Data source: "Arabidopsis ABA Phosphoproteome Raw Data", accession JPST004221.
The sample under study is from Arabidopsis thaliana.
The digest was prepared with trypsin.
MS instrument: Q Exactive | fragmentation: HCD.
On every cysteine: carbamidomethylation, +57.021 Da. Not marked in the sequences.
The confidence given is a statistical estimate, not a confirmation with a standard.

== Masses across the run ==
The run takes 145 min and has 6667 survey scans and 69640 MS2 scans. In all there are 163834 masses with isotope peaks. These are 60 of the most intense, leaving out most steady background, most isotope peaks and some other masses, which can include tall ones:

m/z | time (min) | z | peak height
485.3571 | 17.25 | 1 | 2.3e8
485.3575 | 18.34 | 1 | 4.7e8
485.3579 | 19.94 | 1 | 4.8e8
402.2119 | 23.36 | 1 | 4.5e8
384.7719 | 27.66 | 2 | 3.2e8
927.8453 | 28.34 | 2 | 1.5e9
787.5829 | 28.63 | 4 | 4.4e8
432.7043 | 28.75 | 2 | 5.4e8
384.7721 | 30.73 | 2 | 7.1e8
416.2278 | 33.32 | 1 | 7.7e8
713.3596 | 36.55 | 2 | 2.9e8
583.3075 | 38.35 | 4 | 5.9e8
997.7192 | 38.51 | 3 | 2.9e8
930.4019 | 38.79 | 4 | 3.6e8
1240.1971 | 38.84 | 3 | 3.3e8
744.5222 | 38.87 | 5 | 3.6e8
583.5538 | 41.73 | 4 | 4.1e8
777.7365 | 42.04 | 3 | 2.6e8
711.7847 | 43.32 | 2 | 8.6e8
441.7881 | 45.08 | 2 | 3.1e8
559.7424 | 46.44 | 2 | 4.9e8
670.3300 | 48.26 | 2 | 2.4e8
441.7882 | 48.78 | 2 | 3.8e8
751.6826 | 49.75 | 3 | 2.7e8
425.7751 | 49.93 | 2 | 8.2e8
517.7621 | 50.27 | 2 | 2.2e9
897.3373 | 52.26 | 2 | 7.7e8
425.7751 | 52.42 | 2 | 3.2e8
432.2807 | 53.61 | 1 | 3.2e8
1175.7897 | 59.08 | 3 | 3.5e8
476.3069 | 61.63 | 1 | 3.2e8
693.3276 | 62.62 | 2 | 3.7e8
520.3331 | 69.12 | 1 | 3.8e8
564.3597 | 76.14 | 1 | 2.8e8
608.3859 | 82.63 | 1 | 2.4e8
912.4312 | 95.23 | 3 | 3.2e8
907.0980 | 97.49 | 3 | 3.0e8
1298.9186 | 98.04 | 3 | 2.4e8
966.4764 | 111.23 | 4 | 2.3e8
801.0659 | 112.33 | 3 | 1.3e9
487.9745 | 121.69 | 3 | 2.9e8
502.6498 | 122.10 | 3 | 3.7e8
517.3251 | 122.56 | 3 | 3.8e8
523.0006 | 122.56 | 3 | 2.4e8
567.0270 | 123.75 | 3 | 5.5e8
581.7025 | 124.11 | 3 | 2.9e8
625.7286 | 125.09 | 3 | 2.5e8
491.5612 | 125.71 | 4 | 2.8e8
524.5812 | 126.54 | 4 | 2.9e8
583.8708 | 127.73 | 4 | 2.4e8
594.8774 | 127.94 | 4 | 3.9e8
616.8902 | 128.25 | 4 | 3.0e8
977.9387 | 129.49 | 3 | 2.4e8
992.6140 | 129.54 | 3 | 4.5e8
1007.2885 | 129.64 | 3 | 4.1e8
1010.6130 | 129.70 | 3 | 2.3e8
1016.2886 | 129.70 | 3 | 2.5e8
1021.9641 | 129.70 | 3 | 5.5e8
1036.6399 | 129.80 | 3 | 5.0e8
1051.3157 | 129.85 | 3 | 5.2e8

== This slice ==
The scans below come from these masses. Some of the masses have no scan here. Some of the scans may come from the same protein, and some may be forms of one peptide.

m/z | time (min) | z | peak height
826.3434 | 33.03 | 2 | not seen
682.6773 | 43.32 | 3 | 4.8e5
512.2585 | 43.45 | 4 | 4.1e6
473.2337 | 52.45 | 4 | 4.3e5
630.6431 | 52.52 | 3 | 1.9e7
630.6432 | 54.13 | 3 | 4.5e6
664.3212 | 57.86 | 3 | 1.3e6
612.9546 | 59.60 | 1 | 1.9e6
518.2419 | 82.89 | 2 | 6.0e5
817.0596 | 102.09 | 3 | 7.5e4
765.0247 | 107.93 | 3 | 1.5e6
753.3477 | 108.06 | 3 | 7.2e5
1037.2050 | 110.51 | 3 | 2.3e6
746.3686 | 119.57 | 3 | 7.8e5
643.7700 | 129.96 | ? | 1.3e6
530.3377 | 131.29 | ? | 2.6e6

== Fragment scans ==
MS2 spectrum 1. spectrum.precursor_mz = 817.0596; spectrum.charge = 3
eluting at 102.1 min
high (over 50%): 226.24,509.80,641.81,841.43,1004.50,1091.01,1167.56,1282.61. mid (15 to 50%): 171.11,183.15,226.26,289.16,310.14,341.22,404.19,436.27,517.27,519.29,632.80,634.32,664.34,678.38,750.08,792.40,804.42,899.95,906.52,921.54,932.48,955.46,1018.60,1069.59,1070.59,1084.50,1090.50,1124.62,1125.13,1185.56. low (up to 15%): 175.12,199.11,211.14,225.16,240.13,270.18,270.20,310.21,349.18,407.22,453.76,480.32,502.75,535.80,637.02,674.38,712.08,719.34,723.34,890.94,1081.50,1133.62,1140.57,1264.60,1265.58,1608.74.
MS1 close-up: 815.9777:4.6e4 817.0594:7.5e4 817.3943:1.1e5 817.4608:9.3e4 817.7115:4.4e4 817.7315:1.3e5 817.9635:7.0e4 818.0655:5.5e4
Likeliest peptide: RIPS(+79.97)PPIYYPTEYQFIDNR
Est. probability: 0.99
Source protein: Pumilio homolog 6, chloroplastic (APUM6, Q9C5E7)
Marked peaks:
* 171.11 = internal PT-CO
* 175.12 = y1
* 183.15 = internal IP-CO
* 199.11 = internal PT
* 211.14 = internal IP
* 270.20 = b2
* 289.16 = y2
* 404.19 = y3
* 436.27 = b4-H3PO4
* 453.76 = b8-H3PO4 2+
* 502.75 = b8 2+
* 517.27 = y4
* 632.80 = b10 2+
* 641.81 = y10 2+
* 664.34 = y5
* 723.34 = y11 2+
* 792.40 = y6
* 841.43 = b7
* 906.52 = b8-H3PO4
* 955.46 = y7
* 1004.50 = b8
* 1069.59 = b9-H3PO4
* 1081.50 = y17-H2O 2+
* 1084.50 = y8
* 1090.50 = y17 2+
* 1091.01 = y17 2+ isotope
* 1167.56 = b9
* 1185.56 = y9
* 1264.60 = b10
* 1265.58 = y10-NH3
* 1282.61 = y10
* 1608.74 = y12

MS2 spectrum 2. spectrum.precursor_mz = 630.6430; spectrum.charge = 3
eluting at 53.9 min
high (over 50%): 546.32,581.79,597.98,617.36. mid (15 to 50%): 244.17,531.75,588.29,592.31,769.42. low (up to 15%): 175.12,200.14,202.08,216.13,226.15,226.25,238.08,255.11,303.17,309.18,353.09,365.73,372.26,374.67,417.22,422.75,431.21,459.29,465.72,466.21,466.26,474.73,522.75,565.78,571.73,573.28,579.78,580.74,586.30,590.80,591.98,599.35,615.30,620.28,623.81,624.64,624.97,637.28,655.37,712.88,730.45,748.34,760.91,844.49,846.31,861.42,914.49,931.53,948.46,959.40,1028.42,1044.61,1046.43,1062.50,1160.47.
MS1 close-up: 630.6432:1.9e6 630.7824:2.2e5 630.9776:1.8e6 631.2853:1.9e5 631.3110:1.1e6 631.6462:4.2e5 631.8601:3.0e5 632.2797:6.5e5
Likeliest peptide: S(+79.97)GQLDHQLSNLASSKPK
Est. probability: 0.99
Source protein: Uncharacterized protein AT4g22290 (At4g22290, O49634)
Marked peaks:
* 202.08 = internal SN
* 216.13 = internal SK
* 226.15 = y2-H2O
* 244.17 = y2
* 255.11 = b3-H3PO4
* 303.17 = internal SSK
* 309.18 = y6 2+
* 353.09 = b3
* 365.73 = y7 2+
* 372.26 = y3
* 374.67 = b7-H3PO4 2+
* 422.75 = y8 2+
* 431.21 = b8-H3PO4 2+
* 459.29 = y4
* 466.26 = y9 2+
* 474.73 = b9-H3PO4 2+
* 531.75 = b10-H3PO4 2+
* 546.32 = y5
* 571.73 = b10-H2O 2+
* 580.74 = b10 2+
* 588.29 = b11-H3PO4 2+
* 597.98 = precursor-H3PO4 3+
* 599.35 = y6-H2O
* 617.36 = y6
* 620.28 = b6-H3PO4
* 623.81 = b12-H3PO4 2+
* 624.64 = precursor-H2O 3+
* 624.97 = precursor-NH3 3+
* 637.28 = b11 2+
* 655.37 = y12 2+
* 712.88 = y13 2+
* 730.45 = y7
* 748.34 = b7-H3PO4
* 760.91 = y14-NH3 2+
* 769.42 = y14 2+
* 844.49 = y8
* 846.31 = b7
* 861.42 = b8-H3PO4
* 914.49 = y9-NH3
* 931.53 = y9
* 948.46 = b9-H3PO4
* 959.40 = b8
* 1028.42 = b9-H2O
* 1044.61 = y10
* 1046.43 = b9
* 1062.50 = b10-H3PO4
* 1160.47 = b10

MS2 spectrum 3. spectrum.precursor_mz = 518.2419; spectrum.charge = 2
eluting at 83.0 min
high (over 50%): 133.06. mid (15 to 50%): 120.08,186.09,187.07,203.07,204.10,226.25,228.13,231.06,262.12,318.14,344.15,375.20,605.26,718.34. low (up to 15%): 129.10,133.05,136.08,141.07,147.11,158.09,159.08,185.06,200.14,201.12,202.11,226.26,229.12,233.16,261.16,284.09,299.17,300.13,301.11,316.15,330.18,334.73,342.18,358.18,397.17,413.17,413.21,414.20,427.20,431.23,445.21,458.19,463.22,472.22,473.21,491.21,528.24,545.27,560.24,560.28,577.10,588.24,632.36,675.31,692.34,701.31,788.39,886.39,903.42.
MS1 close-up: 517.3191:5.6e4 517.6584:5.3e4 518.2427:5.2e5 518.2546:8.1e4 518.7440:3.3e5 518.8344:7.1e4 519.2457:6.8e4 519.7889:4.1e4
Likeliest peptide: DDLFNINAN
Est. probability: 0.99
Source protein: Malate dehydrogenase, chloroplastic (At3g47520, Q9SN86)
Marked peaks:
* 120.08 = F immonium
* 133.06 = y1
* 186.09 = y2-H2O
* 187.07 = y2-NH3
* 200.14 = internal NI-CO
* 201.12 = internal DL-CO
* 203.07 = a2
* 204.10 = y2
* 228.13 = internal NI
* 229.12 = internal DL
* 231.06 = b2
* 233.16 = internal LF-CO
* 261.16 = internal LF
* 262.12 = internal FN
* 299.17 = internal INA
* 300.13 = y3-H2O
* 301.11 = y3-NH3
* 316.15 = a3
* 318.14 = y3
* 342.18 = internal NIN
* 344.15 = b3
* 375.20 = internal LFN
* 413.21 = y4-H2O
* 414.20 = y4-NH3
* 431.23 = y4
* 463.22 = a4
* 473.21 = b4-H2O
* 491.21 = b4
* 528.24 = y5-NH3
* 545.27 = y5
* 588.24 = b5-NH3
* 605.26 = b5
* 675.31 = y6-NH3
* 692.34 = y6
* 701.31 = b6-NH3
* 718.34 = b6
* 788.39 = y7-NH3
* 886.39 = b8-NH3
* 903.42 = b8

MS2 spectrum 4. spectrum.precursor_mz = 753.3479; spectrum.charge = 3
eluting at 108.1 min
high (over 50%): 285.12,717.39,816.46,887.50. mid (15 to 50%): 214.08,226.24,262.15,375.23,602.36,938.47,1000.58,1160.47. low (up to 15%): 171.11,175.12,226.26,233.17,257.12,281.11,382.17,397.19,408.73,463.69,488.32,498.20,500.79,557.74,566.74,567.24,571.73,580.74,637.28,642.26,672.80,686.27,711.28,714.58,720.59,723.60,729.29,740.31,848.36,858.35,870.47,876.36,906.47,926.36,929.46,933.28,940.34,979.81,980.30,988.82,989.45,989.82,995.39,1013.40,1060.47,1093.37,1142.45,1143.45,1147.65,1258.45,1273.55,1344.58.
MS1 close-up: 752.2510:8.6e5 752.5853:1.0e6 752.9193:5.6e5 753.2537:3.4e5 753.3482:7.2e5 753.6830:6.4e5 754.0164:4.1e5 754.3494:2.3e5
Likeliest peptide: S(+79.97)GSAPPNM(+15.99)EGSFLAVDNLLSR
Est. probability: 0.55
Other contenders: SGS(+79.97)APPNM(+15.99)EGSFLAVDNLLSR, probability 0.45
Source protein: Pumilio homolog 6, chloroplastic (APUM6, Q9C5E7)
Marked peaks, taking the likeliest candidate:
* 171.11 = internal AV
* 175.12 = y1
* 214.08 = b3-H3PO4
* 262.15 = y2
* 285.12 = b4-H3PO4
* 375.23 = y3
* 382.17 = b5-H3PO4
* 408.73 = y7 2+
* 488.32 = y4
* 500.79 = y9 2+
* 602.36 = y5
* 642.26 = internal PPNM(+15.99)EG
* 717.39 = y6
* 740.31 = b8-H3PO4
* 816.46 = y7
* 870.47 = y8-NH3
* 887.50 = y8
* 906.47 = y17-CH4SO 2+
* 926.36 = b10-H3PO4
* 929.46 = y17-H2O 2+
* 938.47 = y17 2+
* 1000.58 = y9
* 1013.40 = b11-H3PO4
* 1093.37 = b11-H2O
* 1147.65 = y10
* 1160.47 = b12-H3PO4
* 1258.45 = b12
* 1273.55 = b13-H3PO4
* 1344.58 = b14-H3PO4

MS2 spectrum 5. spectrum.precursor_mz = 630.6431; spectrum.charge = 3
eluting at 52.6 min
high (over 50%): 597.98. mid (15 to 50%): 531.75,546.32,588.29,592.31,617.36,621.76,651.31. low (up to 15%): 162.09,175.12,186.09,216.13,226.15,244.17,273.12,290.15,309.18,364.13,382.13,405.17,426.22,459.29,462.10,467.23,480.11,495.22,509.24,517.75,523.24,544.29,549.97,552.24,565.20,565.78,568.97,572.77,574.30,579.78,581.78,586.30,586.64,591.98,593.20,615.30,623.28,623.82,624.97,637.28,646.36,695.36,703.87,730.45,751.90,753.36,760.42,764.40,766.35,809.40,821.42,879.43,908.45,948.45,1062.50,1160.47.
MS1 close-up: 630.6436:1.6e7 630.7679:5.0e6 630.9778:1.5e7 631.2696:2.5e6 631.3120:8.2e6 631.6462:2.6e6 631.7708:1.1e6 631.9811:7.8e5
The same precursor as scan 2. A modification may sit on another residue here, which would move the fragments between the two sites. Shared peaks include that scan's b10, b11 2+, y2, y4, y5, y6, y6 2+ and y7.
Likeliest peptide: SGQLDHQLS(+79.97)NLASSKPK
Est. probability: 0.99
Source protein: Uncharacterized protein AT4g22290 (At4g22290, O49634)
Marked peaks:
* 186.09 = internal GQ
* 216.13 = internal SK
* 226.15 = y2-H2O
* 244.17 = y2
* 273.12 = b3
* 309.18 = y6 2+
* 459.29 = y4
* 531.75 = b10-H3PO4 2+
* 546.32 = y5
* 588.29 = b11-H3PO4 2+
* 597.98 = precursor-H3PO4 3+
* 617.36 = y6
* 623.82 = b12-H3PO4 2+
* 624.97 = precursor-NH3 3+
* 637.28 = b11 2+
* 646.36 = y12-H3PO4 2+
* 703.87 = y13-H3PO4 2+
* 730.45 = y7
* 760.42 = y14-H3PO4 2+
* 766.35 = b7
* 809.40 = y14 2+
* 879.43 = b8
* 948.45 = b9-H3PO4
* 1062.50 = b10-H3PO4
* 1160.47 = b10

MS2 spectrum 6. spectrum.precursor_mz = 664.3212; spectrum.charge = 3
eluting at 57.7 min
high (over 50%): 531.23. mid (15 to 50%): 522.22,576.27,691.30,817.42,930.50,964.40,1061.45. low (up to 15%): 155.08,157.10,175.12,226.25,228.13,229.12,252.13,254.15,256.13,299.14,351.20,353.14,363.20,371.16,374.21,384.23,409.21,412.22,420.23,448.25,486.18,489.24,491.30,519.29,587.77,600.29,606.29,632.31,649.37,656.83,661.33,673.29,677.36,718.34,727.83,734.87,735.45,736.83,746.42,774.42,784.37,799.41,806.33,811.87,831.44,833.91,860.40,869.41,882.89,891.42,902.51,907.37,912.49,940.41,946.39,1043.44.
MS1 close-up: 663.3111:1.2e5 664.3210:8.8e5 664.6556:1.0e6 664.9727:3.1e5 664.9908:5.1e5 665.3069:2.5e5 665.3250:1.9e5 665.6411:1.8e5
Likeliest peptide: VGPPPAPSGGLPGTDN(+0.98)SDQAR
Est. probability: 0.99
Source protein: 16 kDa subunit of oxygen evolving system of photosystem II (At4g21280, A0A178UY46)
Marked peaks:
* 155.08 = internal GP
* 157.10 = b2
* 175.12 = y1
* 228.13 = internal GGL
* 252.13 = internal GPP
* 254.15 = b3
* 256.13 = internal APS
* 299.14 = internal PSGG
* 351.20 = b4
* 363.20 = internal PPPA
* 371.16 = internal PGTD
* 374.21 = y3
* 412.22 = internal PSGGL
* 448.25 = b5
* 486.18 = internal PGTDN(+0.98)
* 489.24 = y4
* 491.30 = a6
* 519.29 = b6
* 522.22 = y10-H2O 2+
* 531.23 = y10 2+
* 576.27 = y5
* 587.77 = y11 2+
* 673.29 = y6-H2O
* 691.30 = y6
* 727.83 = y15-H2O 2+
* 736.83 = y15 2+
* 799.41 = b10-H2O
* 806.33 = y7
* 811.87 = y17-H2O 2+
* 817.42 = b10
* 860.40 = y18-H2O 2+
* 869.41 = y18 2+
* 902.51 = a11
* 907.37 = y8
* 912.49 = b11-H2O
* 930.50 = b11
* 946.39 = y9-H2O
* 964.40 = y9
* 1043.44 = y10-H2O
* 1061.45 = y10

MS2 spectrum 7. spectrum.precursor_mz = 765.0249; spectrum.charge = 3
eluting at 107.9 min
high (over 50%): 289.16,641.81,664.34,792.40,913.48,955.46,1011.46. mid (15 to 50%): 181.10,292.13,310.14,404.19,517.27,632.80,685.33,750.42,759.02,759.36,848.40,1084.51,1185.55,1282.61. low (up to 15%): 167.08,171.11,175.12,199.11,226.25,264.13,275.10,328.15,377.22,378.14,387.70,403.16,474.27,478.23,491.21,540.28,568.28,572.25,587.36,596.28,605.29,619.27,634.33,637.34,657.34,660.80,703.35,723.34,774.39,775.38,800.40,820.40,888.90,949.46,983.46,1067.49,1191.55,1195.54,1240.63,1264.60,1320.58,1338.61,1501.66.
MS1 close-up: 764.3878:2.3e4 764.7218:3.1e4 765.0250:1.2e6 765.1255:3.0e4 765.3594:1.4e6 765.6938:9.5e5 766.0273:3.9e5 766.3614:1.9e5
Relative to scan 1, this peptide measures about 156.10 Da lighter. Recurring here: scan 1's y5, y6, y7, y8, y9, y10, y10 2+ and y11 2+. Moved by the same mass: that scan's b7 to 685.33 (b6 here), b8 to 848.40 (b7 here), b9 to 1011.46 (b8 here).
Likeliest peptide: IPS(+79.97)PPIYYPTEYQFIDNR
Est. probability: 0.98
Source protein: Pumilio homolog 6, chloroplastic (APUM6, Q9C5E7)
Marked peaks:
* 171.11 = internal PT-CO
* 175.12 = y1
* 181.10 = internal PT-H2O
* 199.11 = internal PT
* 264.13 = internal YQ-CO
* 289.16 = y2
* 292.13 = internal YQ
* 310.14 = internal PTE-H2O
* 328.15 = internal PTE
* 377.22 = b4-H3PO4
* 378.14 = b3
* 387.70 = y6-H2O 2+
* 404.19 = y3
* 474.27 = b5-H3PO4
* 478.23 = y7 2+
* 491.21 = internal YPTE
* 517.27 = y4
* 572.25 = b5
* 587.36 = b6-H3PO4
* 619.27 = internal PTEYQ
* 632.80 = y10-H2O 2+
* 634.33 = internal PPIYY
* 641.81 = y10 2+
* 657.34 = a6
* 664.34 = y5
* 685.33 = b6
* 723.34 = y11 2+
* 750.42 = b7-H3PO4
* 759.02 = precursor-H2O 3+
* 759.36 = precursor-NH3 3+
* 774.39 = y6-H2O
* 775.38 = y6-NH3
* 792.40 = y6
* 820.40 = a7
* 848.40 = b7
* 913.48 = b8-H3PO4
* 949.46 = y15-H2O 2+
* 955.46 = y7
* 983.46 = a8
* 1011.46 = b8
* 1067.49 = y8-NH3
* 1084.51 = y8
* 1185.55 = y9
* 1191.55 = b10-H2O
* 1240.63 = b11-H3PO4
* 1264.60 = y10-H2O
* 1282.61 = y10
* 1320.58 = b11-H2O
* 1338.61 = b11
* 1501.66 = b12

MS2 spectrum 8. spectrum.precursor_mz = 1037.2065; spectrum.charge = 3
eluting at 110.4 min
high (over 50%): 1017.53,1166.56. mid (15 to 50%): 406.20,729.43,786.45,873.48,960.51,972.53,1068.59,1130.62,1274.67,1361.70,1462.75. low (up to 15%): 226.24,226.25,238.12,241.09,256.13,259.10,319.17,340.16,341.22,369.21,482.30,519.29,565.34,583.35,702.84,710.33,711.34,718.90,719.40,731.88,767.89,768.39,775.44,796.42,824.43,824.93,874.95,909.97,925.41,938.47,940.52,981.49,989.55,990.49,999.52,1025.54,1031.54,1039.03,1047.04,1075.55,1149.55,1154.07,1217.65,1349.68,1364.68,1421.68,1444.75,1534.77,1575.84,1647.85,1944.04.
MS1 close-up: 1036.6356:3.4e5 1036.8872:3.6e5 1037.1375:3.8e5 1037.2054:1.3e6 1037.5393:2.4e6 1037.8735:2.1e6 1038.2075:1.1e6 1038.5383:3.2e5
Likeliest peptide: KFS(+79.97)GPLSQLQPTGLITSGSLGSSGPILSGSR
Est. probability: 0.90
Other contenders: KFSGPLS(+79.97)QLQPTGLITSGSLGSSGPILSGSR, probability 0.05
Source protein: Uncharacterized protein AT4g22290 (At4g22290, O49634)
Marked peaks, taking the likeliest candidate:
* 238.12 = internal PTG-H2O
* 256.13 = internal PTG
* 319.17 = y3
* 369.21 = internal PTGL
* 406.20 = y4
* 482.30 = internal PTGLI
* 519.29 = y5
* 583.35 = internal PTGLIT
* 710.33 = b6
* 711.34 = b13 2+
* 718.90 = b14-H3PO4 2+
* 719.40 = b14-H3PO4 2+ isotope
* 729.43 = y7
* 731.88 = y16 2+
* 767.89 = b14 2+
* 768.39 = b14 2+ isotope
* 775.44 = b15-H3PO4 2+
* 786.45 = y8
* 824.43 = b15 2+
* 824.93 = b15 2+ isotope
* 873.48 = y9
* 874.95 = b16 2+
* 925.41 = b8
* 938.47 = b18-NH3 2+
* 940.52 = b9-H3PO4
* 960.51 = y10
* 972.53 = y21 2+
* 981.49 = b19-H2O 2+
* 990.49 = b19 2+
* 999.52 = y11-H2O
* 1017.53 = y11
* 1031.54 = precursor-NH3 3+
* 1047.04 = b20 2+
* 1068.59 = b10-H3PO4
* 1075.55 = b21 2+
* 1130.62 = y12
* 1154.07 = b23-NH3 2+
* 1166.56 = b10
* 1217.65 = y13
* 1274.67 = y14
* 1361.70 = y15
* 1421.68 = b13
* 1444.75 = y16-H2O
* 1462.75 = y16
* 1534.77 = b14
* 1575.84 = y17
* 1647.85 = b15
* 1944.04 = y21

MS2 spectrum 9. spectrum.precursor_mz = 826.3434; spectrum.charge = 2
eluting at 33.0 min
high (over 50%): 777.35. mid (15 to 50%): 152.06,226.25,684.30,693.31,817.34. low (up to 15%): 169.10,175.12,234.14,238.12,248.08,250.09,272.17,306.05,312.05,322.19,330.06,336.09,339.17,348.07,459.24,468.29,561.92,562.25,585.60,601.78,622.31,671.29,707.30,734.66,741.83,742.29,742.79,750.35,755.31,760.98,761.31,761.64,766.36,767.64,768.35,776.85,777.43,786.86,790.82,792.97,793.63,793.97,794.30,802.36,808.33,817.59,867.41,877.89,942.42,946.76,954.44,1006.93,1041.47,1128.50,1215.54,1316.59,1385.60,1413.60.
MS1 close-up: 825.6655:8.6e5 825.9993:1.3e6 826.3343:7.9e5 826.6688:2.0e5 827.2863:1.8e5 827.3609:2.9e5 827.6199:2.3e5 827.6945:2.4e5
Likeliest peptide: APS(+79.97)TSSSSTSGYHFR
Est. probability: 0.99
Source protein: U-box domain-containing protein (At4g31890, A0A384KFK9)
Marked peaks:
* 169.10 = b2
* 175.12 = y1
* 238.12 = b3-H3PO4
* 322.19 = y2
* 336.09 = b3
* 339.17 = b4-H3PO4
* 459.24 = y3
* 622.31 = y4
* 693.31 = y13-H3PO4 2+
* 741.83 = y14-H3PO4 2+
* 742.29 = y13 2+
* 766.36 = y6
* 777.35 = precursor-H3PO4 2+
* 790.82 = y14 2+
* 817.34 = precursor-H2O 2+
* 867.41 = y7
* 954.44 = y8
* 1041.47 = y9
* 1128.50 = y10
* 1215.54 = y11
* 1316.59 = y12
* 1385.60 = y13-H3PO4

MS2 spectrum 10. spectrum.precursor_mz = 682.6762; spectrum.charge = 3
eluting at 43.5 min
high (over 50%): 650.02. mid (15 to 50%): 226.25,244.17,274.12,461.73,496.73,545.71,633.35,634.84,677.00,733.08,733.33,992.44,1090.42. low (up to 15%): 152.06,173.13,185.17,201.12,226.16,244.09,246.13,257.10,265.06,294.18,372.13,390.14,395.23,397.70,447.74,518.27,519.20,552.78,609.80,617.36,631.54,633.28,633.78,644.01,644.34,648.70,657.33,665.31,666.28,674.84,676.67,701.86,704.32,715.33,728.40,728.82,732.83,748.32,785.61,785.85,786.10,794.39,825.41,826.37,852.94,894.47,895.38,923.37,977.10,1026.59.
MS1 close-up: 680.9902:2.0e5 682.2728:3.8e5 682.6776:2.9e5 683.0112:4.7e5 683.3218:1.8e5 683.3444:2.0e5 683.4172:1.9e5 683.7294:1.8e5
Relative to scan 5, this peptide measures about 156.10 Da heavier. Recurring here: scan 5's y2 and y6. Moved by the same mass, divided by the ion's charge: scan 5's b11 2+ to 715.33 (b12 2+ here).
Likeliest peptide: RSGQLDHQLS(+79.97)NLASSKPK
Est. probability: 0.99
Source protein: Uncharacterized protein AT4g22290 (At4g22290, O49634)
Marked peaks:
* 226.16 = y2-H2O
* 244.17 = y2
* 397.70 = b7 2+
* 461.73 = b8 2+
* 518.27 = b9 2+
* 552.78 = b10-H3PO4 2+
* 609.80 = b11-H3PO4 2+
* 617.36 = y6
* 650.02 = precursor-H3PO4 3+
* 657.33 = b6
* 676.67 = precursor-H2O 3+
* 677.00 = precursor-NH3 3+
* 701.86 = b13-H3PO4 2+
* 715.33 = b12 2+
* 785.85 = b14-NH3 2+
* 794.39 = b7
* 852.94 = b16-H3PO4 2+
* 1026.59 = y10-H3PO4

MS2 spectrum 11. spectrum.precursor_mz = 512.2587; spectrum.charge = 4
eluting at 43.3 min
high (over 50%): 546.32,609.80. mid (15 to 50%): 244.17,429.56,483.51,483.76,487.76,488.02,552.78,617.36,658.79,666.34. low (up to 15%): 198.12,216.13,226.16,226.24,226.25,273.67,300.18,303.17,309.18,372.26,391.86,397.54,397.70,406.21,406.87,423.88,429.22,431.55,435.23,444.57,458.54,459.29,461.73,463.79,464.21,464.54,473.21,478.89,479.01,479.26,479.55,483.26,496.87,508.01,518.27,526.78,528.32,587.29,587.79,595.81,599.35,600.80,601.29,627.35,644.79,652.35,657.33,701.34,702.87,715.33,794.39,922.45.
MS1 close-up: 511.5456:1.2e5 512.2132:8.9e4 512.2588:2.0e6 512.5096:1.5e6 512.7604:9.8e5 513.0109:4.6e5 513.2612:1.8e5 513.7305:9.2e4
Same neutral mass as scan 10, at another charge and at about the same time. The peaks in common include that scan's b6, b7, b7 2+, b8 2+, b9 2+, b12 2+, y2 and y6.
Likeliest peptide: RSGQLDHQLS(+79.97)NLASSKPK
Est. probability: 0.99
Source protein: Uncharacterized protein AT4g22290 (At4g22290, O49634)
Marked peaks:
* 198.12 = internal SK-H2O
* 216.13 = internal SK
* 226.16 = y2-H2O
* 244.17 = y2
* 273.67 = y5 2+
* 300.18 = y6-H2O 2+
* 303.17 = internal SSK
* 309.18 = y6 2+
* 372.26 = y3
* 397.70 = b7 2+
* 429.22 = b4
* 459.29 = y4
* 461.73 = b8 2+
* 487.76 = precursor-H3PO4 4+
* 488.02 = precursor-H3PO4 4+ isotope
* 508.01 = precursor-NH3 4+
* 518.27 = b9 2+
* 528.32 = y5-H2O
* 546.32 = y5
* 552.78 = b10-H3PO4 2+
* 599.35 = y6-H2O
* 609.80 = b11-H3PO4 2+
* 617.36 = y6
* 657.33 = b6
* 658.79 = b11 2+
* 666.34 = b12-H3PO4 2+
* 715.33 = b12 2+
* 794.39 = b7
* 922.45 = b8

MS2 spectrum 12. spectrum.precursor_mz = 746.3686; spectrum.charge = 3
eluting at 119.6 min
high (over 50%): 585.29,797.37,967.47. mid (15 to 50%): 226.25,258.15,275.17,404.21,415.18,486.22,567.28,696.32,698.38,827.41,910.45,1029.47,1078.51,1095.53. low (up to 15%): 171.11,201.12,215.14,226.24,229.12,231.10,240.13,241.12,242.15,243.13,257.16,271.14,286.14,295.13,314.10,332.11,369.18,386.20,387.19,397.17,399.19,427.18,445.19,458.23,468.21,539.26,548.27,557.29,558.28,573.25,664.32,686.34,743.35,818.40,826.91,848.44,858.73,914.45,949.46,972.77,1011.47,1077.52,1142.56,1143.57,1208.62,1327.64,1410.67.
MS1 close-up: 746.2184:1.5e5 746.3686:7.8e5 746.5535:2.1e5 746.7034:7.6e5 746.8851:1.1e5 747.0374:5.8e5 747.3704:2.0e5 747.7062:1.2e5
Likeliest peptide: N(+0.98)GLEAVIESDLQGLTEYEQK
Est. probability: 0.98
Source protein: Malate dehydrogenase, chloroplastic (At3g47520, Q9SN86)
Marked peaks:
* 171.11 = internal GL
* 201.12 = internal DL-CO
* 215.14 = internal LT
* 229.12 = internal DL
* 231.10 = internal TE
* 242.15 = internal LQ
* 243.13 = internal LE
* 257.16 = y2-H2O
* 258.15 = a3
* 275.17 = y2
* 286.14 = b3
* 314.10 = internal ESD-H2O
* 332.11 = internal ESD
* 386.20 = y3-H2O
* 387.19 = y3-NH3
* 397.17 = b4-H2O
* 399.19 = y6 2+
* 404.21 = y3
* 415.18 = b4
* 445.19 = internal IESD
* 458.23 = a5
* 468.21 = b5-H2O
* 486.22 = b5
* 539.26 = y9-H2O 2+
* 548.27 = y9 2+
* 557.29 = a6
* 567.28 = y4
* 585.29 = b6
* 696.32 = y5
* 698.38 = b7
* 797.37 = y6
* 826.91 = y14 2+
* 827.41 = b8
* 910.45 = y7
* 914.45 = b9
* 949.46 = y8-H2O
* 967.47 = y8
* 1011.47 = b10-H2O
* 1029.47 = b10
* 1077.52 = y9-H2O
* 1078.51 = y9-NH3
* 1095.53 = y9
* 1142.56 = b11
* 1143.57 = b11 isotope
* 1208.62 = y10
* 1327.64 = b13
* 1410.67 = y12

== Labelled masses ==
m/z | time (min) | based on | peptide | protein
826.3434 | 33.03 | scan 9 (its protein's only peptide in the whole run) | APS(+79.97)TSSSSTSGYHFR | U-box domain-containing protein (A0A384KFK9) (rests on one peptide)
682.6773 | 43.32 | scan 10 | RSGQLDHQLS(+79.97)NLASSKPK | Uncharacterized protein AT4g22290 (O49634)
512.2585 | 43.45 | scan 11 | RSGQLDHQLS(+79.97)NLASSKPK | Uncharacterized protein AT4g22290 (O49634)
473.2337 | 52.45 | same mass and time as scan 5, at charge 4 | SGQLDHQLS(+79.97)NLASSKPK | Uncharacterized protein AT4g22290 (O49634)
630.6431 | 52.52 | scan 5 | SGQLDHQLS(+79.97)NLASSKPK | Uncharacterized protein AT4g22290 (O49634)
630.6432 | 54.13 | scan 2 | S(+79.97)GQLDHQLSNLASSKPK | Uncharacterized protein AT4g22290 (O49634)
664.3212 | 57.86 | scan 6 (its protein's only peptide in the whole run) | VGPPPAPSGGLPGTDN(+0.98)SDQAR | 16 kDa subunit of oxygen evolving system of photosystem II (A0A178UY46) (rests on one peptide)
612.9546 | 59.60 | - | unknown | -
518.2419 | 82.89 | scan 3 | DDLFNINAN | At3g47520
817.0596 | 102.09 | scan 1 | RIPS(+79.97)PPIYYPTEYQFIDNR | APUM6
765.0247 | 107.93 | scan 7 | IPS(+79.97)PPIYYPTEYQFIDNR | APUM6
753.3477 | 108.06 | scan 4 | S(+79.97)GSAPPNM(+15.99)EGSFLAVDNLLSR (site uncertain) | APUM6
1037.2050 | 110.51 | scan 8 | KFS(+79.97)GPLSQLQPTGLITSGSLGSSGPILSGSR (site uncertain) | Uncharacterized protein AT4g22290 (O49634)
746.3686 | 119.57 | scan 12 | N(+0.98)GLEAVIESDLQGLTEYEQK | At3g47520
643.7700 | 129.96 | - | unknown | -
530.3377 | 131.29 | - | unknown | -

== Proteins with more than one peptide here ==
- Scans 1, 4 and 7: 3 peptides of Pumilio homolog 6, chloroplastic (APUM6, Q9C5E7). These scans cover residues 28-48 and 80-98 of its 861 residues.
- Scans 2, 5, 8, 10 and 11: 3 peptides of Uncharacterized protein AT4g22290 (At4g22290, O49634). These scans cover residues 110-158 of its 974 residues.
- Scans 3 and 12: 2 peptides of Malate dehydrogenase, chloroplastic (At3g47520, Q9SN86). These scans cover residues 169-177 and 355-374 of its 403 residues.